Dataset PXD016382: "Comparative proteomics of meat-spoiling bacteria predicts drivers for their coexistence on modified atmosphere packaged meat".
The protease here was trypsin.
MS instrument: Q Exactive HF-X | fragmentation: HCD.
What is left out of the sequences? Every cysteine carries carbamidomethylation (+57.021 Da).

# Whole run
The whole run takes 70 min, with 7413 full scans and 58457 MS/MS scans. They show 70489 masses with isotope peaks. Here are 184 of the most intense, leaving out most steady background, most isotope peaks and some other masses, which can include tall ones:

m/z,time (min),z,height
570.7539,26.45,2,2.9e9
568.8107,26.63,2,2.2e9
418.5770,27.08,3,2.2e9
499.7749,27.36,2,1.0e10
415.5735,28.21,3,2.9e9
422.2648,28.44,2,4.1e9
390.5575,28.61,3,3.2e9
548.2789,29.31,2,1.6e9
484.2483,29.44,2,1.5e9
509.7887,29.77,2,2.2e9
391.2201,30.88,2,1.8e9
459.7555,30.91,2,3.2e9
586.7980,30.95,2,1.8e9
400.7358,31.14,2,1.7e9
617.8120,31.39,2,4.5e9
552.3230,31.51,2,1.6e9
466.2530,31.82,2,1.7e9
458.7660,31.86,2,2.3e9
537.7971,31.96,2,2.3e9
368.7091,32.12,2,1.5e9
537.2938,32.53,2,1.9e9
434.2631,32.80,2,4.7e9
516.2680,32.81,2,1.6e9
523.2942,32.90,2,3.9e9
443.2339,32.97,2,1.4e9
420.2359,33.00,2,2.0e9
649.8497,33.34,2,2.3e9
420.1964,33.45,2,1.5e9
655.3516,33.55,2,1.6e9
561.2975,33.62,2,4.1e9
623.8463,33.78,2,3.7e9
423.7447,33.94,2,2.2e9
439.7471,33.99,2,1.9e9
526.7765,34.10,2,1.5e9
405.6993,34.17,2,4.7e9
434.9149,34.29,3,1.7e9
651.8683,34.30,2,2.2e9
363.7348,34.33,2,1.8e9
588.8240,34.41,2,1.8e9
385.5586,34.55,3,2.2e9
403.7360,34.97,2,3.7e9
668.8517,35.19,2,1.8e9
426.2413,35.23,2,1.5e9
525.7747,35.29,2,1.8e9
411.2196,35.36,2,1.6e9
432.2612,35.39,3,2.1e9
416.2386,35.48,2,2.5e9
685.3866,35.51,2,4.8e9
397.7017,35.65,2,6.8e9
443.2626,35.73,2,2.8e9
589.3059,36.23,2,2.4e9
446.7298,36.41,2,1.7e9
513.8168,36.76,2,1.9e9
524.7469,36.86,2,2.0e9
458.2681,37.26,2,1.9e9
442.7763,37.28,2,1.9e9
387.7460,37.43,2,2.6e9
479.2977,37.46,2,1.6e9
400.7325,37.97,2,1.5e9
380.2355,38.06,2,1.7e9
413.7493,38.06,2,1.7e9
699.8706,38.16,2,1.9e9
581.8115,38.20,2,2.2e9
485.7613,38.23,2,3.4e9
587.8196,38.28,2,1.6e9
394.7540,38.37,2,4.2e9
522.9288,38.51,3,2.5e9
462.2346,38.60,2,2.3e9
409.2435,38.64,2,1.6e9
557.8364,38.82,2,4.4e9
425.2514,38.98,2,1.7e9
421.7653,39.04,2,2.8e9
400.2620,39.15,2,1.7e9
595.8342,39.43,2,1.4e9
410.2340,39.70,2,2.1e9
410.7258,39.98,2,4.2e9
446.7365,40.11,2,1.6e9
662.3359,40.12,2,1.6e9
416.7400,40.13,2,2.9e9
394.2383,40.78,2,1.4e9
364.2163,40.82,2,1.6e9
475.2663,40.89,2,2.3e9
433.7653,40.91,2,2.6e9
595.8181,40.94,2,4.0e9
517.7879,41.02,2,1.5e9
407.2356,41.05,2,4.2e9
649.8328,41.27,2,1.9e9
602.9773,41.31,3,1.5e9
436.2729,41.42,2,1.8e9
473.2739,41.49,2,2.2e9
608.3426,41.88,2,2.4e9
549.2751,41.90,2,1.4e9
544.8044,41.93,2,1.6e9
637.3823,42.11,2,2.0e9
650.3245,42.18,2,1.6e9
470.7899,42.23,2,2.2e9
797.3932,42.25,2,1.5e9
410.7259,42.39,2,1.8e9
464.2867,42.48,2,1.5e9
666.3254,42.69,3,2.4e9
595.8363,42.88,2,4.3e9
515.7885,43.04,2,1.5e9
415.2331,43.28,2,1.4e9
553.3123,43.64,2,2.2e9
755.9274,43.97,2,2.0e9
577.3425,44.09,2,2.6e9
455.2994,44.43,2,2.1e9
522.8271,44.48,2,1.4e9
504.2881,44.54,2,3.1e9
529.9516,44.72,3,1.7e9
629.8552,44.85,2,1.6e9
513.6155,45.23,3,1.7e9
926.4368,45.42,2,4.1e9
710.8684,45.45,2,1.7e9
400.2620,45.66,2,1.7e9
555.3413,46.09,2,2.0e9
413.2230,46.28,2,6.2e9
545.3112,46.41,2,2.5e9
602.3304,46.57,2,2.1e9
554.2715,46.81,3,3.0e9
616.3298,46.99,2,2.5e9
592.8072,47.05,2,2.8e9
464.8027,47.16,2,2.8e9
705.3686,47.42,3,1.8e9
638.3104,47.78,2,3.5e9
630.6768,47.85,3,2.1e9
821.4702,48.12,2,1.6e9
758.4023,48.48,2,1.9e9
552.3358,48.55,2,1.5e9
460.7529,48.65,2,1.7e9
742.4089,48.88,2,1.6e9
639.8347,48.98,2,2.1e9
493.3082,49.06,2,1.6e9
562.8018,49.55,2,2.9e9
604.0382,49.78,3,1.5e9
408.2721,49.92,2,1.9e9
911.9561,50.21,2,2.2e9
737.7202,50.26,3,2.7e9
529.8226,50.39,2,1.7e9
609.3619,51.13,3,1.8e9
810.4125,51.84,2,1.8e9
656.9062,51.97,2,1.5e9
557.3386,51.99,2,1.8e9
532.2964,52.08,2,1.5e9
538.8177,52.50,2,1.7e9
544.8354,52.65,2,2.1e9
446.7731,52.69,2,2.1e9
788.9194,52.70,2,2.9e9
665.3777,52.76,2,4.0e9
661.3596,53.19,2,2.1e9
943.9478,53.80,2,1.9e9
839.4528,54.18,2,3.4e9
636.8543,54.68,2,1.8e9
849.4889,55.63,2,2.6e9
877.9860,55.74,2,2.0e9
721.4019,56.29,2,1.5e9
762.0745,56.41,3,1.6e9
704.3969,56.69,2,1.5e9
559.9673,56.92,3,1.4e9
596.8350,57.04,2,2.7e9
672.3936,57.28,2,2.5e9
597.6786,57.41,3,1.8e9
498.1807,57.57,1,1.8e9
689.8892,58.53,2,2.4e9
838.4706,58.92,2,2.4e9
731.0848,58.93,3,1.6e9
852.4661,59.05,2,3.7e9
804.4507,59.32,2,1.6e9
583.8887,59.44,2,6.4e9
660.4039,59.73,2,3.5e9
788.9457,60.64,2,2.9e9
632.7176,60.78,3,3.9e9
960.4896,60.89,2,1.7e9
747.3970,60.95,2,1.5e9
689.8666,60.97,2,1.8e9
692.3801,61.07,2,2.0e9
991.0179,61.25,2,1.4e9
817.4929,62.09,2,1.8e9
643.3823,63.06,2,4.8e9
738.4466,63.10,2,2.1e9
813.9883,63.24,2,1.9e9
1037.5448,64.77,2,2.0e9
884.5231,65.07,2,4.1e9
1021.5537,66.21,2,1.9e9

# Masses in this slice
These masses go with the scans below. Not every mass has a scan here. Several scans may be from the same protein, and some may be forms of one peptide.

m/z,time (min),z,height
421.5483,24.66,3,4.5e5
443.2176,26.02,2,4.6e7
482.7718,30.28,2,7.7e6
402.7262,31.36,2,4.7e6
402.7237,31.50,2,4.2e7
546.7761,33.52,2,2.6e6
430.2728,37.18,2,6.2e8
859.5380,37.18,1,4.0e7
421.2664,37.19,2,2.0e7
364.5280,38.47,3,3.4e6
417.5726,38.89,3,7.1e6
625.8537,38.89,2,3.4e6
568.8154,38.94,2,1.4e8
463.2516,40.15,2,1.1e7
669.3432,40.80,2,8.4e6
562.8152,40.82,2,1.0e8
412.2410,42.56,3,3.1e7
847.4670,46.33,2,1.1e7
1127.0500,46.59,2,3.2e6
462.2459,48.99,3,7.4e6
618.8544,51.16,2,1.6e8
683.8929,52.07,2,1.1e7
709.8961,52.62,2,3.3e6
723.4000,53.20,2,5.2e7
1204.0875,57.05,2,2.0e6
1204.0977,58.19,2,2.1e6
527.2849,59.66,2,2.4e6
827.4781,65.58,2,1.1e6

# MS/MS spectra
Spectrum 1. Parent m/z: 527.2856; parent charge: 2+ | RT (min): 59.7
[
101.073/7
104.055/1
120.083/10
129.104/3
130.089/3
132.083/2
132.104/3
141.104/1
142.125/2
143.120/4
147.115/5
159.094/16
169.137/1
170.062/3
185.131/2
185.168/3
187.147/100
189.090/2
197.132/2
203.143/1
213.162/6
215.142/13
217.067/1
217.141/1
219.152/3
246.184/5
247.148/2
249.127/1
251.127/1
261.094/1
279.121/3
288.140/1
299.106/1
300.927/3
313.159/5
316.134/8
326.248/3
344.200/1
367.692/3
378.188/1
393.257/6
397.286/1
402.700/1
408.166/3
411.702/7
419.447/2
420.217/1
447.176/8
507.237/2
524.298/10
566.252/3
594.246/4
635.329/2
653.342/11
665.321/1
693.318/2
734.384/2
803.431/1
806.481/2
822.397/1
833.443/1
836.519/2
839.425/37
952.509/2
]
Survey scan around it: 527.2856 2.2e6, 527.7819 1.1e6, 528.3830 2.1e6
Explained peaks:
147.115  y1+ +K
246.184  y2+ +V
393.257  y3+ +F
524.298  y4+ +M
653.342  y5+ +E
839.425  y6+ +W
420.217  y6++
952.509  y7+ +L
215.142  b2+ +TL
129.104  y1-H2O+
130.089  y1-NH3+
635.329  y5-H2O+
822.397  y6-NH3+
411.702  y6-NH3++
197.132  b2-H2O+
187.147  a2+
219.152  FV-CO internal
247.148  FV internal
251.127  MF-CO internal
261.094  EM internal
279.121  MF internal
288.140  WE-CO internal
316.134  WE internal
378.188  MFV internal
408.166  EMF internal
447.176  WEM internal
507.237  EMFV internal
594.246  WEMF internal
104.055  immonium M
120.083  immonium F
159.094  immonium W
Candidates, best first:
  TLWEMFVK | confident, 99%

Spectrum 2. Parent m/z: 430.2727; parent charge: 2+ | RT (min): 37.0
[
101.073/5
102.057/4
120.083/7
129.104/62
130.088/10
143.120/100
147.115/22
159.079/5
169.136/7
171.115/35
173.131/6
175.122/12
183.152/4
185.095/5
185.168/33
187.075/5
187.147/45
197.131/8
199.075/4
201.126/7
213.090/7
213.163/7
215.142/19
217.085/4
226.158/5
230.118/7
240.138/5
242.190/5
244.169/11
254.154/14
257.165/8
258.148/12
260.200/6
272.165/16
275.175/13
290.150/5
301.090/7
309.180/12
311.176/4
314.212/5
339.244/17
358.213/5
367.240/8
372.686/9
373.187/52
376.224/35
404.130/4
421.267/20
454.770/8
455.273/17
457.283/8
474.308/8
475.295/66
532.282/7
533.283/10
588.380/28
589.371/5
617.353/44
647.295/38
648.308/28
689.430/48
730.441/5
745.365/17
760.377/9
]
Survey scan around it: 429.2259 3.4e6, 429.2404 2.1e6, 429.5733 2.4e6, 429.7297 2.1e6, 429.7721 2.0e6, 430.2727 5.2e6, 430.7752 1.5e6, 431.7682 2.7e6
Explained peaks:
147.115  y1+ +K
275.175  y2+ +Q
376.224  y3+ +T
475.295  y4+ +V
588.380  y5+ +I
689.430  y6+ +T
171.115  b2+ +GL
272.165  b3+ +T
129.104  y1-H2O+
130.088  y1-NH3+
257.165  y2-H2O+
258.148  y2-NH3+
358.213  y3-H2O+
457.283  y4-H2O+
254.154  b3-H2O+
367.240  b4-H2O+
143.120  a2+
244.169  a3+
421.267  precursor-H2O++
173.131  VT-CO internal
185.168  IV-CO internal
187.147  LT-CO internal
197.131  LT-H2O internal
201.126  VT internal
213.163  IV internal
215.142  LT internal
230.118  TQ internal
314.212  TIV internal
101.073  immonium Q
Candidates, best first:
  GLTIVTQK | confident, 99%

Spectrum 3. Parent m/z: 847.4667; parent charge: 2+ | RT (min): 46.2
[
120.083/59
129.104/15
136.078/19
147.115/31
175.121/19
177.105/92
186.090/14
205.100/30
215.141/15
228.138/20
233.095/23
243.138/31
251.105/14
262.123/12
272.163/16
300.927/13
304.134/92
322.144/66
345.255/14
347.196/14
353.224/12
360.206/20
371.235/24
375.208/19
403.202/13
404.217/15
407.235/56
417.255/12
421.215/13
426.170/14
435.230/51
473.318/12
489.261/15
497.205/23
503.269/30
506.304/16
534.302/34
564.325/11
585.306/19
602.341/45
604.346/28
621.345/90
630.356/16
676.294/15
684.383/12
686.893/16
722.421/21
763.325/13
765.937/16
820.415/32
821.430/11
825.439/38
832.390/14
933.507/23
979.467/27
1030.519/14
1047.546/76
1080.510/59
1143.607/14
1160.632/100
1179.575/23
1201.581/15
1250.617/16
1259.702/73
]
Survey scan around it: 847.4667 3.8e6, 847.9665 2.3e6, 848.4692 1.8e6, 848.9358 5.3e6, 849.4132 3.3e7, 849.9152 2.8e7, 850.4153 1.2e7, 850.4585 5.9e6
Explained peaks:
147.115  y1+ +K
347.196  y3+ +AE
604.346  y5+ +KE
820.415  y7+ +TD
933.507  y8+ +I
1047.546  y9+ +N
1160.632  y10+ +L
1259.702  y11+ +V
630.356  y11++
686.893  y12++ +I
722.421  y13++ +A
765.937  y14++ +S
251.105  b2+ +YS
322.144  b3+ +A
435.230  b4+ +I
534.302  b5+ +V
129.104  y1-H2O+
1030.519  y9-NH3+
1143.607  y10-NH3+
621.345  y11-H2O++
233.095  b2-H2O+
304.134  b3-H2O+
407.235  a4+
506.304  a5+
215.141  IT internal
228.138  LN internal
272.163  SAI internal
371.235  SAIV internal
136.078  immonium Y
Candidates, best first:
  YSAIVLNITDKEAEK | confident, 99%

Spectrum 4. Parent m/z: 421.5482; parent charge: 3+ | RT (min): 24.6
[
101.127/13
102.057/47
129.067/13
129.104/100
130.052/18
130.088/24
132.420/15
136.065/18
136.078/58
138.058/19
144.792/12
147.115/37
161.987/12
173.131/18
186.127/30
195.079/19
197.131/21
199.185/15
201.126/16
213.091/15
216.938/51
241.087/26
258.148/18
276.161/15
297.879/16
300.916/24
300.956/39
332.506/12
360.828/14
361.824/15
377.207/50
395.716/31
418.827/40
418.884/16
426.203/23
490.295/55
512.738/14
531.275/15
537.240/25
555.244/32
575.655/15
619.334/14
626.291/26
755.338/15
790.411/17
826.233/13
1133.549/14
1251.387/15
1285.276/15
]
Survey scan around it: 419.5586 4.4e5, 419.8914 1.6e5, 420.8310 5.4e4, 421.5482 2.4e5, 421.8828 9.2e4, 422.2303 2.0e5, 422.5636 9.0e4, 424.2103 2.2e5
Explained peaks:
147.115  y1+ +K
276.161  y2+ +E
377.207  y3+ +T
490.295  y4+ +L
619.334  y5+ +E
1133.549  y10+
129.104  y1-H2O+
130.088  y1-NH3+
258.148  y2-H2O+
241.087  b2-H2O+
426.203  b4-H2O+
555.244  b5-H2O+
626.291  b6-H2O+
755.338  b7-H2O+
102.057  a1+
Candidates, best first:
  EEGKEAELTEK | confident, 99%

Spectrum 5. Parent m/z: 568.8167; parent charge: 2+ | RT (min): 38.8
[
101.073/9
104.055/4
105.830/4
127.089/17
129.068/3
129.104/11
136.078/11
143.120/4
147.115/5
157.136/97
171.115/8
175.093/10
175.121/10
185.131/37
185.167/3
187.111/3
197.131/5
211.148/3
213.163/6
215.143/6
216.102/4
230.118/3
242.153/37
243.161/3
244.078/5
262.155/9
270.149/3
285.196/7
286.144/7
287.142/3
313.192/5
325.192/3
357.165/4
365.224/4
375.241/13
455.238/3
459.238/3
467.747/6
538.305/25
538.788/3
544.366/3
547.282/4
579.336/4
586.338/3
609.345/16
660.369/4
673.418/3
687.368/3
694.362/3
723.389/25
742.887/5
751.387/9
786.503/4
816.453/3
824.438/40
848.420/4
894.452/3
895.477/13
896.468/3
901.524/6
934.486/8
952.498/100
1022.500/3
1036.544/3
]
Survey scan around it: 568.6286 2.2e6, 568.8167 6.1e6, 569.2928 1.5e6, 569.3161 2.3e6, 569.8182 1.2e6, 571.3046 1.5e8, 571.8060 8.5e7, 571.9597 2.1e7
Explained peaks:
175.121  y1+ +R
262.155  y2+ +S
375.241  y3+ +L
538.305  y4+ +Y
609.345  y5+ +A
723.389  y6+ +N
824.438  y7+ +T
895.477  y8+ +A
952.498  y9+ +G
185.131  b2+ +AL
242.153  b3+ +G
313.192  b4+ +A
934.486  y9-H2O+
467.747  y9-H2O++
157.136  a2+
285.196  a4+
101.073  GA-CO internal
129.068  GA internal
143.120  LG-CO internal
171.115  LG internal
216.102  TN internal
230.118  GAT internal
136.078  immonium Y
Candidates, best first:
  ALGATNAYLSR | confident, 99%

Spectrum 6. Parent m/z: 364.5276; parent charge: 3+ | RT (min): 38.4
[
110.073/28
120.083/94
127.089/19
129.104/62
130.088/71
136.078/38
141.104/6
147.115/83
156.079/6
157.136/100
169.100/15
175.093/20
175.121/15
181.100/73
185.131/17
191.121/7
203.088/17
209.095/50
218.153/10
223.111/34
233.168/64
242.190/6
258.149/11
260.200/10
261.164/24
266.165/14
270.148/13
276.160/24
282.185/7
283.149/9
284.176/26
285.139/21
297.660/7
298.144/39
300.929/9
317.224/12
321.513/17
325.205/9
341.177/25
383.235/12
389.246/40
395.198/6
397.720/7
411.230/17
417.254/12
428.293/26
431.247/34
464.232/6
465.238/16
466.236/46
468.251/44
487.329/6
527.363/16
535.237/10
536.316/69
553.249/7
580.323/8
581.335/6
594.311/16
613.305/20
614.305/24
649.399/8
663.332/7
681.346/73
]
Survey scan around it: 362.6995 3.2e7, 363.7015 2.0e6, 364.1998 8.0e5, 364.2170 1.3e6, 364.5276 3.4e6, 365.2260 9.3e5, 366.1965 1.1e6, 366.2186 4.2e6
Explained peaks:
147.115  y1+ +K
284.176  y2+ +H
431.247  y3+ +F
594.311  y4+ +Y
297.660  y4++
681.346  y5+ +S
341.177  y5++
397.720  y6++ +I
321.513  y8+++ +PA
298.144  b3+ +EPA
411.230  b4+ +I
129.104  y1-H2O+
130.088  y1-NH3+
266.165  y2-H2O+
663.332  y5-H2O+
209.095  b2-H2O+
464.232  b8-H2O++
270.148  a3+
383.235  a4+
282.185  PAI internal
535.237  SYFH internal
110.073  immonium H
120.083  immonium F
136.078  immonium Y
Candidates, best first:
  EPAISYFHK | confident, 99%

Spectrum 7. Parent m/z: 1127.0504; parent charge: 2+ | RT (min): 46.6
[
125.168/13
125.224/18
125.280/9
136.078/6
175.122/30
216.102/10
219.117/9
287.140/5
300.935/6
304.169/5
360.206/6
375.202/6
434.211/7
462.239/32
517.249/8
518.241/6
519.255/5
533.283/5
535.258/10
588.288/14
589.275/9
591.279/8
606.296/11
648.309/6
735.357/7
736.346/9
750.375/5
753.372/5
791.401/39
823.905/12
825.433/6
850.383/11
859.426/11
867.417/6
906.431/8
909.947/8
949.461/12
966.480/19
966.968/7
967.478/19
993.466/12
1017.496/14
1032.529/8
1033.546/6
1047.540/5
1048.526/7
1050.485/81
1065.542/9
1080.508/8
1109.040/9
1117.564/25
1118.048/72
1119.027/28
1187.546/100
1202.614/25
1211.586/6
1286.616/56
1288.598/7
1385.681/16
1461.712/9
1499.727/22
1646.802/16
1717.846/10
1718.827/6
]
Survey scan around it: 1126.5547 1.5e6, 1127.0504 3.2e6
Explained peaks:
175.122  y1+ +R
304.169  y2+ +E
375.202  y3+ +A
462.239  y4+ +S
591.279  y5+ +E
791.401  y7+ +SL
906.431  y8+ +D
993.466  y9+ +S
1050.485  y10+ +G
1187.546  y11+ +H
1286.616  y12+ +V
1385.681  y13+ +V
1499.727  y14+ +N
750.375  y14++
1646.802  y15+ +F
823.905  y15++
1717.846  y16+ +A
859.426  y16++
909.947  y17++ +T
966.968  y18++ +N
1017.496  y19++ +T
219.117  b2+ +FA
434.211  b4+ +TN
535.258  b5+ +T
606.296  b6+ +A
753.372  b7+ +F
867.417  b8+ +N
966.480  b9+ +V
1065.542  b10+ +V
1202.614  b11+ +H
1461.712  b14+ +GSD
287.140  y2-NH3+
517.249  b5-H2O+
588.288  b6-H2O+
589.275  b6-NH3+
735.357  b7-H2O+
736.346  b7-NH3+
850.383  b8-NH3+
949.461  b9-NH3+
1047.540  b10-H2O+
1048.526  b10-NH3+
1118.048  precursor-NH3++
216.102  TN internal
967.478  y18++ isotope
Candidates, best first:
  FATNTAFNVVHGSDSLESAER as its M+1 isotope | probable, 90%

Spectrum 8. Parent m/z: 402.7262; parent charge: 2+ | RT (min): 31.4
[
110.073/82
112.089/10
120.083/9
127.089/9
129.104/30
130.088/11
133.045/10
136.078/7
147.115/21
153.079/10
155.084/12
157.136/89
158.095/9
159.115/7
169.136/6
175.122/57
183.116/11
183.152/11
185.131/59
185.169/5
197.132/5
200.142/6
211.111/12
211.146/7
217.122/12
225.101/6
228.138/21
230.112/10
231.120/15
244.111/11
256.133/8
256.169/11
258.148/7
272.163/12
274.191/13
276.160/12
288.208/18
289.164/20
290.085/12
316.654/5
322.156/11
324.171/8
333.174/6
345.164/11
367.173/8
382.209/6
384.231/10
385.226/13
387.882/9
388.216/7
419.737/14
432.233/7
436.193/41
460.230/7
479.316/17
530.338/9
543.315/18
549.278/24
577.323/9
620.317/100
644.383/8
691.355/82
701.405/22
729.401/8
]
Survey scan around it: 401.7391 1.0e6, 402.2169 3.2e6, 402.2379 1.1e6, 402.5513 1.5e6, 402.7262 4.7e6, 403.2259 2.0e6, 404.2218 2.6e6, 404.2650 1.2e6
Explained peaks:
147.115  y1+ +K
276.160  y2+ +E
436.193  y3+ +C
549.278  y4+ +L
620.317  y5+ +A
691.355  y6+ +A
185.131  b2+ +LA
256.169  b3+ +A
129.104  y1-H2O+
130.088  y1-NH3+
258.148  y2-H2O+
157.136  a2+
290.085  CE internal
345.164  ALC internal
133.045  immonium C(cam)
Candidates, best first:
  LAALCEK | confident, 99%

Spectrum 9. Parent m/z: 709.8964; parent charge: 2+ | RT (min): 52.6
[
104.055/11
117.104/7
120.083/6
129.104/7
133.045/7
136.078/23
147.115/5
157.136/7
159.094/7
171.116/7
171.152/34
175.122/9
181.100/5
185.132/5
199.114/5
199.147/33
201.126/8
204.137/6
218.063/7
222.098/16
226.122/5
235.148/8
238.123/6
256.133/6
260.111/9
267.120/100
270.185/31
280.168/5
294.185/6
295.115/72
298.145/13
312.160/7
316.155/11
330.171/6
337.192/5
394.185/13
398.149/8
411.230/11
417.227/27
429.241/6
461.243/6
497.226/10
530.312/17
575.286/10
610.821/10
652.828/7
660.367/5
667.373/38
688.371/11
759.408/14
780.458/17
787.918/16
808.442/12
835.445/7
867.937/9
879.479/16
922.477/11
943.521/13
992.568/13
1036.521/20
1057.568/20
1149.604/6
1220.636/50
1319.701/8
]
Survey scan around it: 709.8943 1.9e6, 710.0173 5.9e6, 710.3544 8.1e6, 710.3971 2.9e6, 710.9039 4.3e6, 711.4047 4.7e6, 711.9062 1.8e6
Explained peaks:
147.115  y1+ +K
461.243  y4+ +ANE
575.286  y5+ +N
688.371  y6+ +L
835.445  y7+ +F
922.477  y8+ +S
1036.521  y9+ +N
1149.604  y10+ +L
1220.636  y11+ +A
610.821  y11++
1319.701  y12+ +V
199.147  b2+ +VV
270.185  b3+ +A
129.104  y1-H2O+
171.152  a2+
120.083  immonium F
Candidates, best first:
  VVALNSFLNANEK | confident, 99%
Likely co-fragmented peptide: MYVCGPTVYNYIHIGNAR (3+), giving y1+ 175.122, b2+ 295.115, b3+ 394.185, y4+ 417.227, y5+ 530.312, y6+ 667.373, y7+ 780.458, y8+ 943.521, y9+ 1057.568

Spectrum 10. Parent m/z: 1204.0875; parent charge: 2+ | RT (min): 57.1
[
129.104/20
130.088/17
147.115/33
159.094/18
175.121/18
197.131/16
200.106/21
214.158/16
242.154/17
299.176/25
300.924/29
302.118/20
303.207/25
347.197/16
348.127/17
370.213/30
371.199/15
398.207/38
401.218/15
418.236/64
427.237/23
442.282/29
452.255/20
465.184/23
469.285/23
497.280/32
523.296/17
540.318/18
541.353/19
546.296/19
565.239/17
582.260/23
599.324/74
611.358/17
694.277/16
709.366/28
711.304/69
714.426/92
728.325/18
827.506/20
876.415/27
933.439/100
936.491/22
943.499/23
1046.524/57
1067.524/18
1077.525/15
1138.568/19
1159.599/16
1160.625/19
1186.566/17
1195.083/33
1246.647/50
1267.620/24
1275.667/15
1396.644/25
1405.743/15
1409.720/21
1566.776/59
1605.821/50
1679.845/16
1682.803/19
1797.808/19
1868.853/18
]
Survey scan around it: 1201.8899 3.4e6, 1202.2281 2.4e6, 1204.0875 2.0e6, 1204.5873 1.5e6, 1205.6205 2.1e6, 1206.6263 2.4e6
Explained peaks:
147.115  y1+ +K
303.207  y3+ +GV
418.236  y4+ +N[+0.9840]
546.296  y5+ +Q
709.366  y6+ +Y
936.491  y8+ +NL
1067.524  y9+ +M
1138.568  y10+ +A
1267.620  y11+ +E
1396.644  y12+ +E
1566.776  y14+ +GL
1679.845  y15+ +I
242.154  b2+ +QL
371.199  b3+ +E
728.325  b6+ +NNE
129.104  y1-H2O+
130.088  y1-NH3+
582.260  b5-NH3+
711.304  b6-NH3+
214.158  a2+
1195.083  precursor-H2O++
Candidates, best first:
  QLENNEIGLEEAMNLYQN[+0.9840]GVK | confident, 99%

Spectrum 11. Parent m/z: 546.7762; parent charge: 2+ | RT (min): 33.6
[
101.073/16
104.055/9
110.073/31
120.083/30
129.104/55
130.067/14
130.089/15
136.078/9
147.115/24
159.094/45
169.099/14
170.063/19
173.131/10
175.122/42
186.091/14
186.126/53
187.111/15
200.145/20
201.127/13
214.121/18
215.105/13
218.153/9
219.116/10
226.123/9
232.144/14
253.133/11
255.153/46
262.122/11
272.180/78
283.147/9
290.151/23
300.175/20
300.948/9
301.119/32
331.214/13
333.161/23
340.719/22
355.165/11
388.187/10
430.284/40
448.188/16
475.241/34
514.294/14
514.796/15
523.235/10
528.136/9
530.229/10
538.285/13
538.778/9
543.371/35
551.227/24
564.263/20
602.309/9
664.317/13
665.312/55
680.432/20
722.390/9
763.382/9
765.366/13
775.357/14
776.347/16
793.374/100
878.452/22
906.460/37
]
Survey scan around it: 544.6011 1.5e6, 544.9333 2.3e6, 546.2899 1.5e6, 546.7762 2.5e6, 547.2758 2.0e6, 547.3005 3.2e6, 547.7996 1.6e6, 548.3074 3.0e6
Explained peaks:
175.122  y1+ +R
564.263  y4+ +TQC
665.312  y5+ +T
333.161  y5++
793.374  y6+ +Q
906.460  y7+ +L
300.175  b2+ +WL
775.357  y6-H2O+
776.347  y6-NH3+
388.187  y6-H2O++
272.180  a2+
101.073  immonium Q
159.094  immonium W
Candidates, best first:
  WLQTTQCR | confident, 99%

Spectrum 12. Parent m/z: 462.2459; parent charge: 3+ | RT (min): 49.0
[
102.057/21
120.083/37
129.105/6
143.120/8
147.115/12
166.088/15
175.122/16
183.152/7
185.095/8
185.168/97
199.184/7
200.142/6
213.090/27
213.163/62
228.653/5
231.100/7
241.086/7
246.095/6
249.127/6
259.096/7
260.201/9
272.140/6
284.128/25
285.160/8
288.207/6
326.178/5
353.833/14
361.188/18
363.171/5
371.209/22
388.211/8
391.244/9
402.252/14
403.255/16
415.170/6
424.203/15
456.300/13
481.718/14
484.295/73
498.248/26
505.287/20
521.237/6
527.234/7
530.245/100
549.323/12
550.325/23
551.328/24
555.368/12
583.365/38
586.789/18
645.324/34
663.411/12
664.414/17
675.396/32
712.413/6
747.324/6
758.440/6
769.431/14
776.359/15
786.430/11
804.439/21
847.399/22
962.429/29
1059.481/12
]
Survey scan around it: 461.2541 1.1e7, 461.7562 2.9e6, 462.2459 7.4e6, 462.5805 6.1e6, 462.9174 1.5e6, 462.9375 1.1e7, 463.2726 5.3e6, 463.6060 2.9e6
Explained peaks:
175.122  y1+ +R
361.188  y3+ +GE
498.248  y4+ +H
645.324  y5+ +F
776.359  y6+ +M
847.399  y7+ +A
424.203  y7++
962.429  y8+ +D
481.718  y8++
1059.481  y9+ +P
530.245  y9++
353.833  y9+++
586.789  y10++ +L
213.163  b2+ +VI
521.237  y9-H2O++
185.168  a2+
185.095  PD-CO internal
213.090  PD internal
284.128  PDA internal
326.178  LPD internal
415.170  PDAM internal
102.057  immonium E
120.083  immonium F
Candidates, best first:
  VILPDAMFHGER | confident, 99%
Likely co-fragmented peptide: DRVIVEGINMIK (3+), giving y1+ 147.115, y2+ 260.201, b2+ 272.140, b3+ 371.209, y3+ 391.244, b4+ 484.295, y4+ 505.287, b5+ 583.365, y6+ 675.396, b6+ 712.413, b7+ 769.431, y7+ 804.439

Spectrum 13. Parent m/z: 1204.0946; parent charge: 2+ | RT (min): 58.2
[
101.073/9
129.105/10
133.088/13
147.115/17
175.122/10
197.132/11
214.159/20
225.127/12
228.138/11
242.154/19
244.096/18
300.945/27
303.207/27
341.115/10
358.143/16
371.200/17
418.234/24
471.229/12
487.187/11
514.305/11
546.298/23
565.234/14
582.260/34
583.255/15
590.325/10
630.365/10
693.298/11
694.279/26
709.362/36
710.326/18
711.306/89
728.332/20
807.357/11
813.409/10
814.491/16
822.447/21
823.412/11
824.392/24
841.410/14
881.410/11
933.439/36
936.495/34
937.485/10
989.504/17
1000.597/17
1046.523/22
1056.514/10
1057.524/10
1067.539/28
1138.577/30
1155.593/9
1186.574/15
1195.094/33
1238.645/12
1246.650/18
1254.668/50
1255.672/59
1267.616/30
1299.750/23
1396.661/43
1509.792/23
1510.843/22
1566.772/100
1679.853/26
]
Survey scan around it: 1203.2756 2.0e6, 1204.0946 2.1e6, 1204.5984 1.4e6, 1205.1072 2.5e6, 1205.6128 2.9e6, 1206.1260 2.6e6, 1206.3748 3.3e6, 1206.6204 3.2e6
The same precursor as scan 10. Recurring here: scan 10's y6+, y8+, y9+, y10+, y11+, y12+, y14+ and y15+.
Explained peaks:
147.115  y1+ +K
303.207  y3+ +GV
418.234  y4+ +N[+0.9840]
546.298  y5+ +Q
709.362  y6+ +Y
822.447  y7+ +L
936.495  y8+ +N
1067.539  y9+ +M
1138.577  y10+ +A
1267.616  y11+ +E
1396.661  y12+ +E
1566.772  y14+ +GL
1679.853  y15+ +I
242.154  b2+ +QL
371.200  b3+ +E
728.332  b6+ +NNE
841.410  b7+ +I
129.105  y1-H2O+
225.127  b2-NH3+
582.260  b5-NH3+
710.326  b6-H2O+
711.306  b6-NH3+
823.412  b7-H2O+
824.392  b7-NH3+
881.410  b8-NH3+
101.073  a1+
214.159  a2+
1195.094  precursor-H2O++
228.138  NL internal
244.096  EN internal
358.143  ENN internal
471.229  LENN internal
487.187  ENNE internal
Candidates, best first:
  QLENNEIGLEEAMNLYQN[+0.9840]GVK | confident, 99%

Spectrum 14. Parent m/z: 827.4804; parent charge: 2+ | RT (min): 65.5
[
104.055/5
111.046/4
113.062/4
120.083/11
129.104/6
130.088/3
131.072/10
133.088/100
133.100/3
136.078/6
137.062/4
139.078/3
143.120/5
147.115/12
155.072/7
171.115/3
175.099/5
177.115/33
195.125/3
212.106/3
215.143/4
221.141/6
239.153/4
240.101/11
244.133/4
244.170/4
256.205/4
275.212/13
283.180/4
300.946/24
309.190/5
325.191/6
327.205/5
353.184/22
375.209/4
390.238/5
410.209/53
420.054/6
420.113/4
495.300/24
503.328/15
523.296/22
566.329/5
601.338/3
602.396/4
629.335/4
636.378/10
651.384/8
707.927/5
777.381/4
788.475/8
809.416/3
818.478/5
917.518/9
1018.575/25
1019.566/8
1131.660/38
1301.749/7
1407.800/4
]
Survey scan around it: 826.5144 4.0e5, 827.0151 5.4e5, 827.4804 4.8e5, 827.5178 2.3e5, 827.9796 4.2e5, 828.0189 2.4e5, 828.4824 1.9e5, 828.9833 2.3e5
Explained peaks:
147.115  y1+ +K
275.212  y2+ +K
390.238  y3+ +D
503.328  y4+ +L
602.396  y5+ +V
788.475  y6+ +W
917.518  y7+ +E
1018.575  y8+ +T
1131.660  y9+ +L
566.329  y9++
1301.749  y11+ +GI
651.384  y11++
707.927  y12++ +L
240.101  b2+ +[-17.0265]-QQ
353.184  b3+ +L
410.209  b4+ +G
523.296  b5+ +I
636.378  b6+ +L
129.104  y1-H2O+
130.088  y1-NH3+
212.106  a2+
325.191  a3+
495.300  a5+
818.478  precursor-H2O++
143.120  LG-CO internal
171.115  LG internal
215.143  LT internal
244.133  DK internal
Candidates, best first:
  [-17.0265]-QQLGILTEWVLDKK | confident, 99%

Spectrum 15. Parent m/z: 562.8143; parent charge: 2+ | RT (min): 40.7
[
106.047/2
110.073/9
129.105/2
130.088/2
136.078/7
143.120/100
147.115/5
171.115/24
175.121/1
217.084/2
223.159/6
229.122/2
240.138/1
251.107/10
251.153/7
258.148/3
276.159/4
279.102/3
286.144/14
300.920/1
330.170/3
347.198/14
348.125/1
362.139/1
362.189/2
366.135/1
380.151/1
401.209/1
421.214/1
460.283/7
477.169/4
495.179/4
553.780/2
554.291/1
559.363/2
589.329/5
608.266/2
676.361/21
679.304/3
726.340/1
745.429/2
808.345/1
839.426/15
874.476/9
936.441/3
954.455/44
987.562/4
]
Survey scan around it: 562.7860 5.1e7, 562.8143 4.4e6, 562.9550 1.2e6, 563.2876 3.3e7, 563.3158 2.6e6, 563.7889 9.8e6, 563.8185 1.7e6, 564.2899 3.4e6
Explained peaks:
175.121  y1+ +R
559.363  y5+
745.429  y7+ +AD
874.476  y8+ +E
987.562  y9+ +L
251.153  b2+ +HL
362.189  b3-H2O+
223.159  a2+
110.073  immonium H
Candidates, best first:
  HLEADLASIR | probable, 90%
Likely co-fragmented peptide: GIDYSEIAEK (2+), giving y1+ 147.115, b2+ 171.115, y2+ 276.159, b3+ 286.144, y3+ 347.198, y4+ 460.283, y5+ 589.329, y6+ 676.361, y7+ 839.426, y8+ 954.455

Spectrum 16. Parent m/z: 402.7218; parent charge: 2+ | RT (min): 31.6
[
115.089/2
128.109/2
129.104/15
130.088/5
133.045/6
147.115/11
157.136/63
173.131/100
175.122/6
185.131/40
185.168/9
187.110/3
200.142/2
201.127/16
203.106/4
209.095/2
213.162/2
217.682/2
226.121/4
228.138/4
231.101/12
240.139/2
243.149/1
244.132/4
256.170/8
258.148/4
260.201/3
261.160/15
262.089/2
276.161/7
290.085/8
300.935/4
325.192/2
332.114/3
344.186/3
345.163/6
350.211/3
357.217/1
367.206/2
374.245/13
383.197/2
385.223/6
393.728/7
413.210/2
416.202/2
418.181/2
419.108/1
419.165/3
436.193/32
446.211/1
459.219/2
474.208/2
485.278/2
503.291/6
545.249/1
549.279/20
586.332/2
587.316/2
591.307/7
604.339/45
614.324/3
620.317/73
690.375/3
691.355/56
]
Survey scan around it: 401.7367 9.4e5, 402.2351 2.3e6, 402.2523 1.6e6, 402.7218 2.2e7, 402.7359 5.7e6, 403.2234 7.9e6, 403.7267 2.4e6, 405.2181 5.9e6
The same precursor as scan 8 and at about the same time. Recurring here: that scan's b2+, b3+, y1+, y2+, y3+, y4+, y5+ and y6+.
Explained peaks:
147.115  y1+ +K
276.161  y2+ +E
436.193  y3+ +C
549.279  y4+ +L
620.317  y5+ +A
691.355  y6+ +A
185.131  b2+ +LA
256.170  b3+ +A
129.104  y1-H2O+
130.088  y1-NH3+
258.148  y2-H2O+
418.181  y3-H2O+
419.165  y3-NH3+
157.136  a2+
262.089  CE-CO internal
290.085  CE internal
345.163  ALC internal
416.202  AALC internal
474.208  ALCE internal
133.045  immonium C(cam)
Candidates, best first:
  LAALCEK | probable, 90%

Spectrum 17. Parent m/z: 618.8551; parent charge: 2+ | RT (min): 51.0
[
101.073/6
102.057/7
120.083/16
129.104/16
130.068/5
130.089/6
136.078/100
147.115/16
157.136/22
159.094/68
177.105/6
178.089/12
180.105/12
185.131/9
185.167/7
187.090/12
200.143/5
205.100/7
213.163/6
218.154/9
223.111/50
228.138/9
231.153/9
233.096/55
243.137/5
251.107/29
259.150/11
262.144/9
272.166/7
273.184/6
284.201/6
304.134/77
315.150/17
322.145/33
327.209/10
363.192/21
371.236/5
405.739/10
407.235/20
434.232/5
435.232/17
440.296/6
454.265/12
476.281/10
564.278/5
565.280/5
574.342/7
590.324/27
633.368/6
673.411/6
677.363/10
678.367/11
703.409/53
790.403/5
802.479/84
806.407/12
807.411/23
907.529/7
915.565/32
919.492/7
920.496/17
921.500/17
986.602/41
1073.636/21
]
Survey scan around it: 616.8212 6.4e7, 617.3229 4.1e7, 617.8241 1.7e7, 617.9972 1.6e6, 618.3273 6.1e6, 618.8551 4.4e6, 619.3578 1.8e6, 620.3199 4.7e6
Against scan 3, the neutral mass is about 457.22 Da lighter. The peaks in common include that scan's b2+, b3+, b4+ and y1+. Shifted by that mass: that scan's y7+ to 363.192 (y3+ here), y8+ to 476.281 (y4+ here), y9+ to 590.324 (y5+ here), y10+ to 703.409 (y6+ here), y11+ to 802.479 (y7+ here).
Explained peaks:
147.115  y1+ +K
262.144  y2+ +D
363.192  y3+ +T
476.281  y4+ +I
590.324  y5+ +N
703.409  y6+ +L
802.479  y7+ +V
915.565  y8+ +I
986.602  y9+ +A
1073.636  y10+ +S
251.107  b2+ +YS
322.145  b3+ +A
435.232  b4+ +I
129.104  y1-H2O+
130.089  y1-NH3+
233.096  b2-H2O+
304.134  b3-H2O+
223.111  a2+
407.235  a4+
157.136  AI-CO internal
185.131  AI internal
185.167  IV-CO internal
200.143  LN-CO internal
213.163  IV internal
228.138  LN internal
272.166  SAI internal
284.201  AIV internal
327.209  VLN internal
371.236  SAIV internal
440.296  IVLN internal
136.078  immonium Y
Candidates, best first:
  YSAIVLNITDK | confident, 99%

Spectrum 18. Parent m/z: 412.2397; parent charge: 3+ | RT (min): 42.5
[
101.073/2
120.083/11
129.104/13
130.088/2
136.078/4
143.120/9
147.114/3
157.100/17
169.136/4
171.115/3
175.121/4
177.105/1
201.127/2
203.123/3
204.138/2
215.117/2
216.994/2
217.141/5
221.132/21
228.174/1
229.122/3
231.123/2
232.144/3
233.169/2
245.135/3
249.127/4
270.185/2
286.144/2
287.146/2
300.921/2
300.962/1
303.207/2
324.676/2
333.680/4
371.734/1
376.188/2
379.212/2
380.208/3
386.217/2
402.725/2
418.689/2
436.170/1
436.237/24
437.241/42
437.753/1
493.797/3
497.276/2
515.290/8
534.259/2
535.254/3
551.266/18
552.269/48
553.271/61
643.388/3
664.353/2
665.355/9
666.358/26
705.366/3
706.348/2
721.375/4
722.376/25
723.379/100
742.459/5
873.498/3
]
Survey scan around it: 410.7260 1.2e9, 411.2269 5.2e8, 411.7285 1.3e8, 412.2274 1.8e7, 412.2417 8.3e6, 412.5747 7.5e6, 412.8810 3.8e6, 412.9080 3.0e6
Explained peaks:
147.114  y1+ +K
303.207  y3+ +GV
515.290  y5+ +PD
643.388  y6+ +K
742.459  y7+ +V
371.734  y7++
873.498  y8+ +M
493.797  y9++ +I
249.127  b2+ +TF
129.104  y1-H2O+
130.088  y1-NH3+
228.174  y2-H2O+
497.276  y5-H2O+
221.132  a2+
120.083  immonium F
Candidates, best first:
  TFIMVKPDGVK | confident, 99%

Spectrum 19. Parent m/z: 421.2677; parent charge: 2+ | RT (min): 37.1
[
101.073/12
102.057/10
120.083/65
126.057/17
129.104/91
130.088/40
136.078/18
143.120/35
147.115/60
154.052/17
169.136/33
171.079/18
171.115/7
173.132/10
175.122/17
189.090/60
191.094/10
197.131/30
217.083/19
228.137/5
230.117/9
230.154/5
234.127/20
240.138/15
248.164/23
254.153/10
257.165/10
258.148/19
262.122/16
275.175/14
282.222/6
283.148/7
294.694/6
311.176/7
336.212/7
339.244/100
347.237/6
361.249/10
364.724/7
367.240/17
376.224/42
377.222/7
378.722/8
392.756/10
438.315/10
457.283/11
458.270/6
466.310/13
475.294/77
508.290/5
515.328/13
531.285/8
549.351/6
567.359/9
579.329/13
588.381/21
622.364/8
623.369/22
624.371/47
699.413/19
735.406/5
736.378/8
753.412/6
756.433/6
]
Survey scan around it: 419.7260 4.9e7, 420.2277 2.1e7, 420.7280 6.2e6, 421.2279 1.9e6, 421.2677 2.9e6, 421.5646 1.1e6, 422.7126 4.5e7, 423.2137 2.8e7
Against scan 2, the neutral mass is about 18.01 Da lighter. The peaks in common include that scan's b2+, y1+, y2+, y3+, y4+ and y5+. Moved by the same mass: that scan's b3+ to 254.153.
Explained peaks:
147.115  y1+ +K
275.175  y2+ +Q
376.224  y3+ +T
475.294  y4+ +V
588.381  y5+ +I
294.694  y5++
336.212  y6++ +T[-18.0106]
392.756  y7++ +L
171.115  b2+ +GL
254.153  b3+ +T[-18.0106]
367.240  b4+ +I
466.310  b5+ +V
567.359  b6+ +T
129.104  y1-H2O+
130.088  y1-NH3+
257.165  y2-H2O+
258.148  y2-NH3+
457.283  y4-H2O+
458.270  y4-NH3+
549.351  b6-H2O+
143.120  a2+
339.244  a4+
438.315  a5+
101.073  immonium Q
Candidates, best first:
  GLT[-18.0106]IVTQK | probable, 90%

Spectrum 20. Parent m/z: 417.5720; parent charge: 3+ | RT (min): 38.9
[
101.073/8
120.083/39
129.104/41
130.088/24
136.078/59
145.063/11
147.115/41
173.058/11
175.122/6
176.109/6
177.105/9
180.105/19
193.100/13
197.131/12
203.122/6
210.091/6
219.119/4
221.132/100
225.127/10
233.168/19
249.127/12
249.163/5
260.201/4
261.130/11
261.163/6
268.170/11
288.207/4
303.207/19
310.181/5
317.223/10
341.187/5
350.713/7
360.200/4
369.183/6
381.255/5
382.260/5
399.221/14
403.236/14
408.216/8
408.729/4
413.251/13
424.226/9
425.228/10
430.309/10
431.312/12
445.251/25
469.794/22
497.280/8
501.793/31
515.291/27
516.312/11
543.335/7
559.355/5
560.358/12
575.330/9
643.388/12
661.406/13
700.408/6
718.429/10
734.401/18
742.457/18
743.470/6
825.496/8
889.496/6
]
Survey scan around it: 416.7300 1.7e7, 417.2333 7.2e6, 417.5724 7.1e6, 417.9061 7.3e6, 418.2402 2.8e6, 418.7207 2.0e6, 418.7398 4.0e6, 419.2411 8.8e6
Relative to scan 18, the neutral mass is about 16.00 Da heavier. Recurring here: that scan's b2+, y1+, y3+, y5+, y6+ and y7+. Moved by the same mass, divided by the ion's charge: scan 18's y8+ to 889.496, y9++ to 501.793.
Explained peaks:
147.115  y1+ +K
303.207  y3+ +GV
515.291  y5+ +PD
643.388  y6+ +K
742.457  y7+ +V
889.496  y8+ +M[+15.9949]
445.251  y8++
501.793  y9++ +I
575.330  y10++ +F
249.127  b2+ +TF
129.104  y1-H2O+
130.088  y1-NH3+
497.280  y5-H2O+
825.496  y8-CH4SO+
413.251  y8-CH4SO++
469.794  y9-CH4SO++
360.200  b6-NH3++
408.729  b7-NH3++
221.132  a2+
145.063  DG-CO internal
173.058  DG internal
233.168  FI-CO internal
261.130  IM[+15.9949] internal
261.163  FI internal
341.187  KPD internal
369.183  PDGV internal
120.083  immonium F
Candidates, best first:
  TFIM[+15.9949]VKPDGVK | confident, 99%

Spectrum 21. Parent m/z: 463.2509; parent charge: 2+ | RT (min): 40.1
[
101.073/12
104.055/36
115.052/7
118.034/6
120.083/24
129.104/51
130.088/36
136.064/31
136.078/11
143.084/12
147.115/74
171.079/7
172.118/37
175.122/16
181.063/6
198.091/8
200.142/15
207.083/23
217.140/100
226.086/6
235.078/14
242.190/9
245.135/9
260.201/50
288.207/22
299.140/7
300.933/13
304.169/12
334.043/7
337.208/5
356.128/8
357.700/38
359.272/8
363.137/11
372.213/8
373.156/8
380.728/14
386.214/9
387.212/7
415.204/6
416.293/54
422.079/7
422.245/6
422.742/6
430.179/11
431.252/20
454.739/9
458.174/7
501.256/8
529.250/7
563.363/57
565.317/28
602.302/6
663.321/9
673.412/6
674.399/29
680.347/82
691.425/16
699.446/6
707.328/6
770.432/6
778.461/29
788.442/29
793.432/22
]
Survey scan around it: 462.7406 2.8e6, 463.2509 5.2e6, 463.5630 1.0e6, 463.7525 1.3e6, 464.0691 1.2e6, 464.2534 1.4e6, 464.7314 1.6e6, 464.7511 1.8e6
Explained peaks:
147.115  y1+ +K
260.201  y2+ +L
359.272  y3+ +V
416.293  y4+ +G
563.363  y5+ +F
691.425  y6+ +Q
778.461  y7+ +S
235.078  b2+ +M[+15.9949]S
363.137  b3+ +Q
129.104  y1-H2O+
130.088  y1-NH3+
242.190  y2-H2O+
674.399  y6-NH3+
380.728  y7-H2O++
171.079  b2-CH4SO+
299.140  b3-CH4SO+
602.302  b6-CH4SO+
207.083  a2+
431.252  precursor-CH4SO++
454.739  precursor-NH3++
304.169  FGV internal
101.073  immonium Q
104.055  immonium M
120.083  immonium F
Candidates, best first:
  M[+15.9949]SQFGVLK | confident, 99%

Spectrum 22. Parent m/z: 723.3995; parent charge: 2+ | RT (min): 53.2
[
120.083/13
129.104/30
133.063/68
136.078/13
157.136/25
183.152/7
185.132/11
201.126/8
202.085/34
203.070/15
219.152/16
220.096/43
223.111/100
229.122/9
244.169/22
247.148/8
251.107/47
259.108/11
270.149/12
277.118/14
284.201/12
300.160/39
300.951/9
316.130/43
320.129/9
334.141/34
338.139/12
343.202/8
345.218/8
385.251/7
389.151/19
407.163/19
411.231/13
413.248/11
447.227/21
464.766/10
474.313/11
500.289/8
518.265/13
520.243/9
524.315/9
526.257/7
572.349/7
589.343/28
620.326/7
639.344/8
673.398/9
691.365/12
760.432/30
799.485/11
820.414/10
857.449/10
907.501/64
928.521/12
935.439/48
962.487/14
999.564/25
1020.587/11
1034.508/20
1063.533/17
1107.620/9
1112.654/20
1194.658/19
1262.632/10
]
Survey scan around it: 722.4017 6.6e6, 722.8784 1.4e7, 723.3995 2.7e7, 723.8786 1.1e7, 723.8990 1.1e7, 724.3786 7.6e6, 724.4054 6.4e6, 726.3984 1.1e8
Explained peaks:
133.063  y1+ +N
220.096  y2+ +S
277.118  y3+ +G
334.141  y4+ +G
447.227  y5+ +I
518.265  y6+ +A
857.449  y9+ +PIE
247.148  b2+ +VF
474.313  b4+ +KV
589.343  b5+ +D
799.485  b7+ +PI
928.521  b8+ +E
464.766  b8++
999.564  b9+ +A
500.289  b9++
1112.654  b10+ +I
202.085  y2-H2O+
203.070  y2-NH3+
259.108  y3-H2O+
316.130  y4-H2O+
219.152  a2+
343.202  KVD internal
411.231  PIEA internal
524.315  PIEAI internal
120.083  immonium F
Candidates, best first:
  VFKVDPIEAIGGSN | confident, 99%
Likely co-fragmented peptide: SYSSIFSTLNTPK (2+), giving y2+ 244.169, b2+ 251.107, b3+ 338.139, y3+ 345.218, y5+ 572.349, y6+ 673.398, y7+ 760.432, y8+ 907.501, y9+ 1020.587, y10+ 1107.620, y11+ 1194.658

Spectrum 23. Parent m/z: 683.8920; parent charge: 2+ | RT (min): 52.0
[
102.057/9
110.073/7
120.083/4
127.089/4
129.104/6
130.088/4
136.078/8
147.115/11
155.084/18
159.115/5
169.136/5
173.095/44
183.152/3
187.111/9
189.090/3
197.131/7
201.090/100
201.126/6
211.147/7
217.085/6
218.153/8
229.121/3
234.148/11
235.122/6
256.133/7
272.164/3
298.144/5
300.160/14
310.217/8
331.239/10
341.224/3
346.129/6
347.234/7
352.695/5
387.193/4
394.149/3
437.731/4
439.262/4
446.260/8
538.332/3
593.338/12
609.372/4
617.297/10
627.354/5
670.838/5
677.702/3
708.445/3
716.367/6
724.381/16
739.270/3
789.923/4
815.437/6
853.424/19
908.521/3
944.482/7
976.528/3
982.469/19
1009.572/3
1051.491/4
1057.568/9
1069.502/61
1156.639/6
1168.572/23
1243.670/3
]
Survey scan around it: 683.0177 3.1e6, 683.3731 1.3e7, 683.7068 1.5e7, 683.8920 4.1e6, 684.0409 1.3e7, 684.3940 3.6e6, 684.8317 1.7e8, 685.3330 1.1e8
Explained peaks:
617.297  y5+
716.367  y6+ +V
815.437  y7+ +V
944.482  y8+ +E
1057.568  y9+ +L
1156.639  y10+ +V
627.354  y11++ +P
211.147  b2+ +IP
310.217  b3+ +V
183.152  a2+
102.057  immonium E
Candidates, best first:
  IPVLEVVPEESR | probable, 90%
Likely co-fragmented peptide: AEVSEEMFDLAK (2+), giving y1+ 147.115, b2+ 201.090, y2+ 218.153, b3+ 300.160, y3+ 331.239, b4+ 387.193, y5+ 593.338, y6+ 724.381, y7+ 853.424, y8+ 982.469, y9+ 1069.502, y10+ 1168.572

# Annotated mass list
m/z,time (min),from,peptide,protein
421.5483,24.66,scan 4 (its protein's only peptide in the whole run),EEGKEAELTEK,DsbA family oxidoreductase (A0A1D2L0D1) (rests on one peptide)
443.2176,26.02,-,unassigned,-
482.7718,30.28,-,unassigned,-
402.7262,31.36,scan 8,LAALCEK,xseB
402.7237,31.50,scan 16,LAALCEK,xseB
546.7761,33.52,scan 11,WLQTTQCR,ATP-dependent DNA helicase RecQ (A0A1D2LUS6)
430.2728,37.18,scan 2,GLTIVTQK,Putative hemin transport system permease protein HrtB (A0A1D2KZ04)
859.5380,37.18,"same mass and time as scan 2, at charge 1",GLTIVTQK,Putative hemin transport system permease protein HrtB (A0A1D2KZ04)
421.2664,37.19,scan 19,GLT[-18.0106]IVTQK,Putative hemin transport system permease protein HrtB (A0A1D2KZ04)
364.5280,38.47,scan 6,EPAISYFHK,DUF402 family protein (A0A1D2KWV4)
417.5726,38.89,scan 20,TFIM[+15.9949]VKPDGVK,ndk
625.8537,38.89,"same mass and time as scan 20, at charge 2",TFIM[+15.9949]VKPDGVK,ndk
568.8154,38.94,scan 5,ALGATNAYLSR,Putative hemin transport system permease protein HrtB (A0A1D2KZ04)
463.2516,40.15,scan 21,M[+15.9949]SQFGVLK,Putative hemin transport system permease protein HrtB (A0A1D2KZ04)
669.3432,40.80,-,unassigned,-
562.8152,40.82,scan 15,HLEADLASIR,ndk
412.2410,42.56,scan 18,TFIMVKPDGVK,ndk
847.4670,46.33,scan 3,YSAIVLNITDKEAEK,Putative hemin transport system permease protein HrtB (A0A1D2KZ04)
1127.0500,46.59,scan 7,FATNTAFNVVHGSDSLESAER as its M+1 isotope,a variant or close relative of ndk
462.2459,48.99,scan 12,VILPDAMFHGER,S9 family serine peptidase (A0A1D2L570)
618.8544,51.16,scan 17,YSAIVLNITDK,Putative hemin transport system permease protein HrtB (A0A1D2KZ04)
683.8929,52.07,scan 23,IPVLEVVPEESR,S9 family serine peptidase (A0A1D2L570)
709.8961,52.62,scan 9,VVALNSFLNANEK,ATP-dependent DNA helicase RecQ (A0A1D2LUS6)
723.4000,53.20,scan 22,VFKVDPIEAIGGSN,Putative hemin transport system permease protein HrtB (A0A1D2KZ04)
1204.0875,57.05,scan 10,QLENNEIGLEEAMNLYQN[+0.9840]GVK,xseB
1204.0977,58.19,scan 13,QLENNEIGLEEAMNLYQN[+0.9840]GVK,xseB
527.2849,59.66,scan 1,TLWEMFVK,ATP-dependent DNA helicase RecQ (A0A1D2LUS6)
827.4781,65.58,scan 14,[-17.0265]-QQLGILTEWVLDKK,DUF402 family protein (A0A1D2KWV4)

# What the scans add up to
- Scans 1, 9 and 11: 3 peptides of ATP-dependent DNA helicase RecQ (BTBSAS_110092, A0A1D2LUS6). These scans cover residues 82-94, 412-419 and 467-474 of its 476 residues.
- Scans 2, 3, 5, 17, 19, 21 and 22: 6 peptides of Putative hemin transport system permease protein HrtB (BTBSAS_10223, A0A1D2KZ04). These scans cover residues 200-214, 219-226, 269-287 and 350-363 of its 363 residues.
- Scans 6 and 14: 2 peptides of DUF402 family protein (BTBSAS_260002, A0A1D2KWV4). These scans cover residues 59-67 and 143-156 of its 187 residues.
- Scans 7, 15, 18 and 20: 3 peptides of Nucleoside diphosphate kinase (ndk, A0A2X0RLA0) or of its close relatives.
- Scans 8, 10, 13 and 16: 2 peptides of Exodeoxyribonuclease 7 small subunit (xseB, A0A1D2LNW5). These scans cover residues 22-49 of its 78 residues.
- Scans 12 and 23: 2 peptides of S9 family serine peptidase (CNY62_04980, A0A1D2L570). These scans cover residues 13-24 and 58-69 of its 254 residues.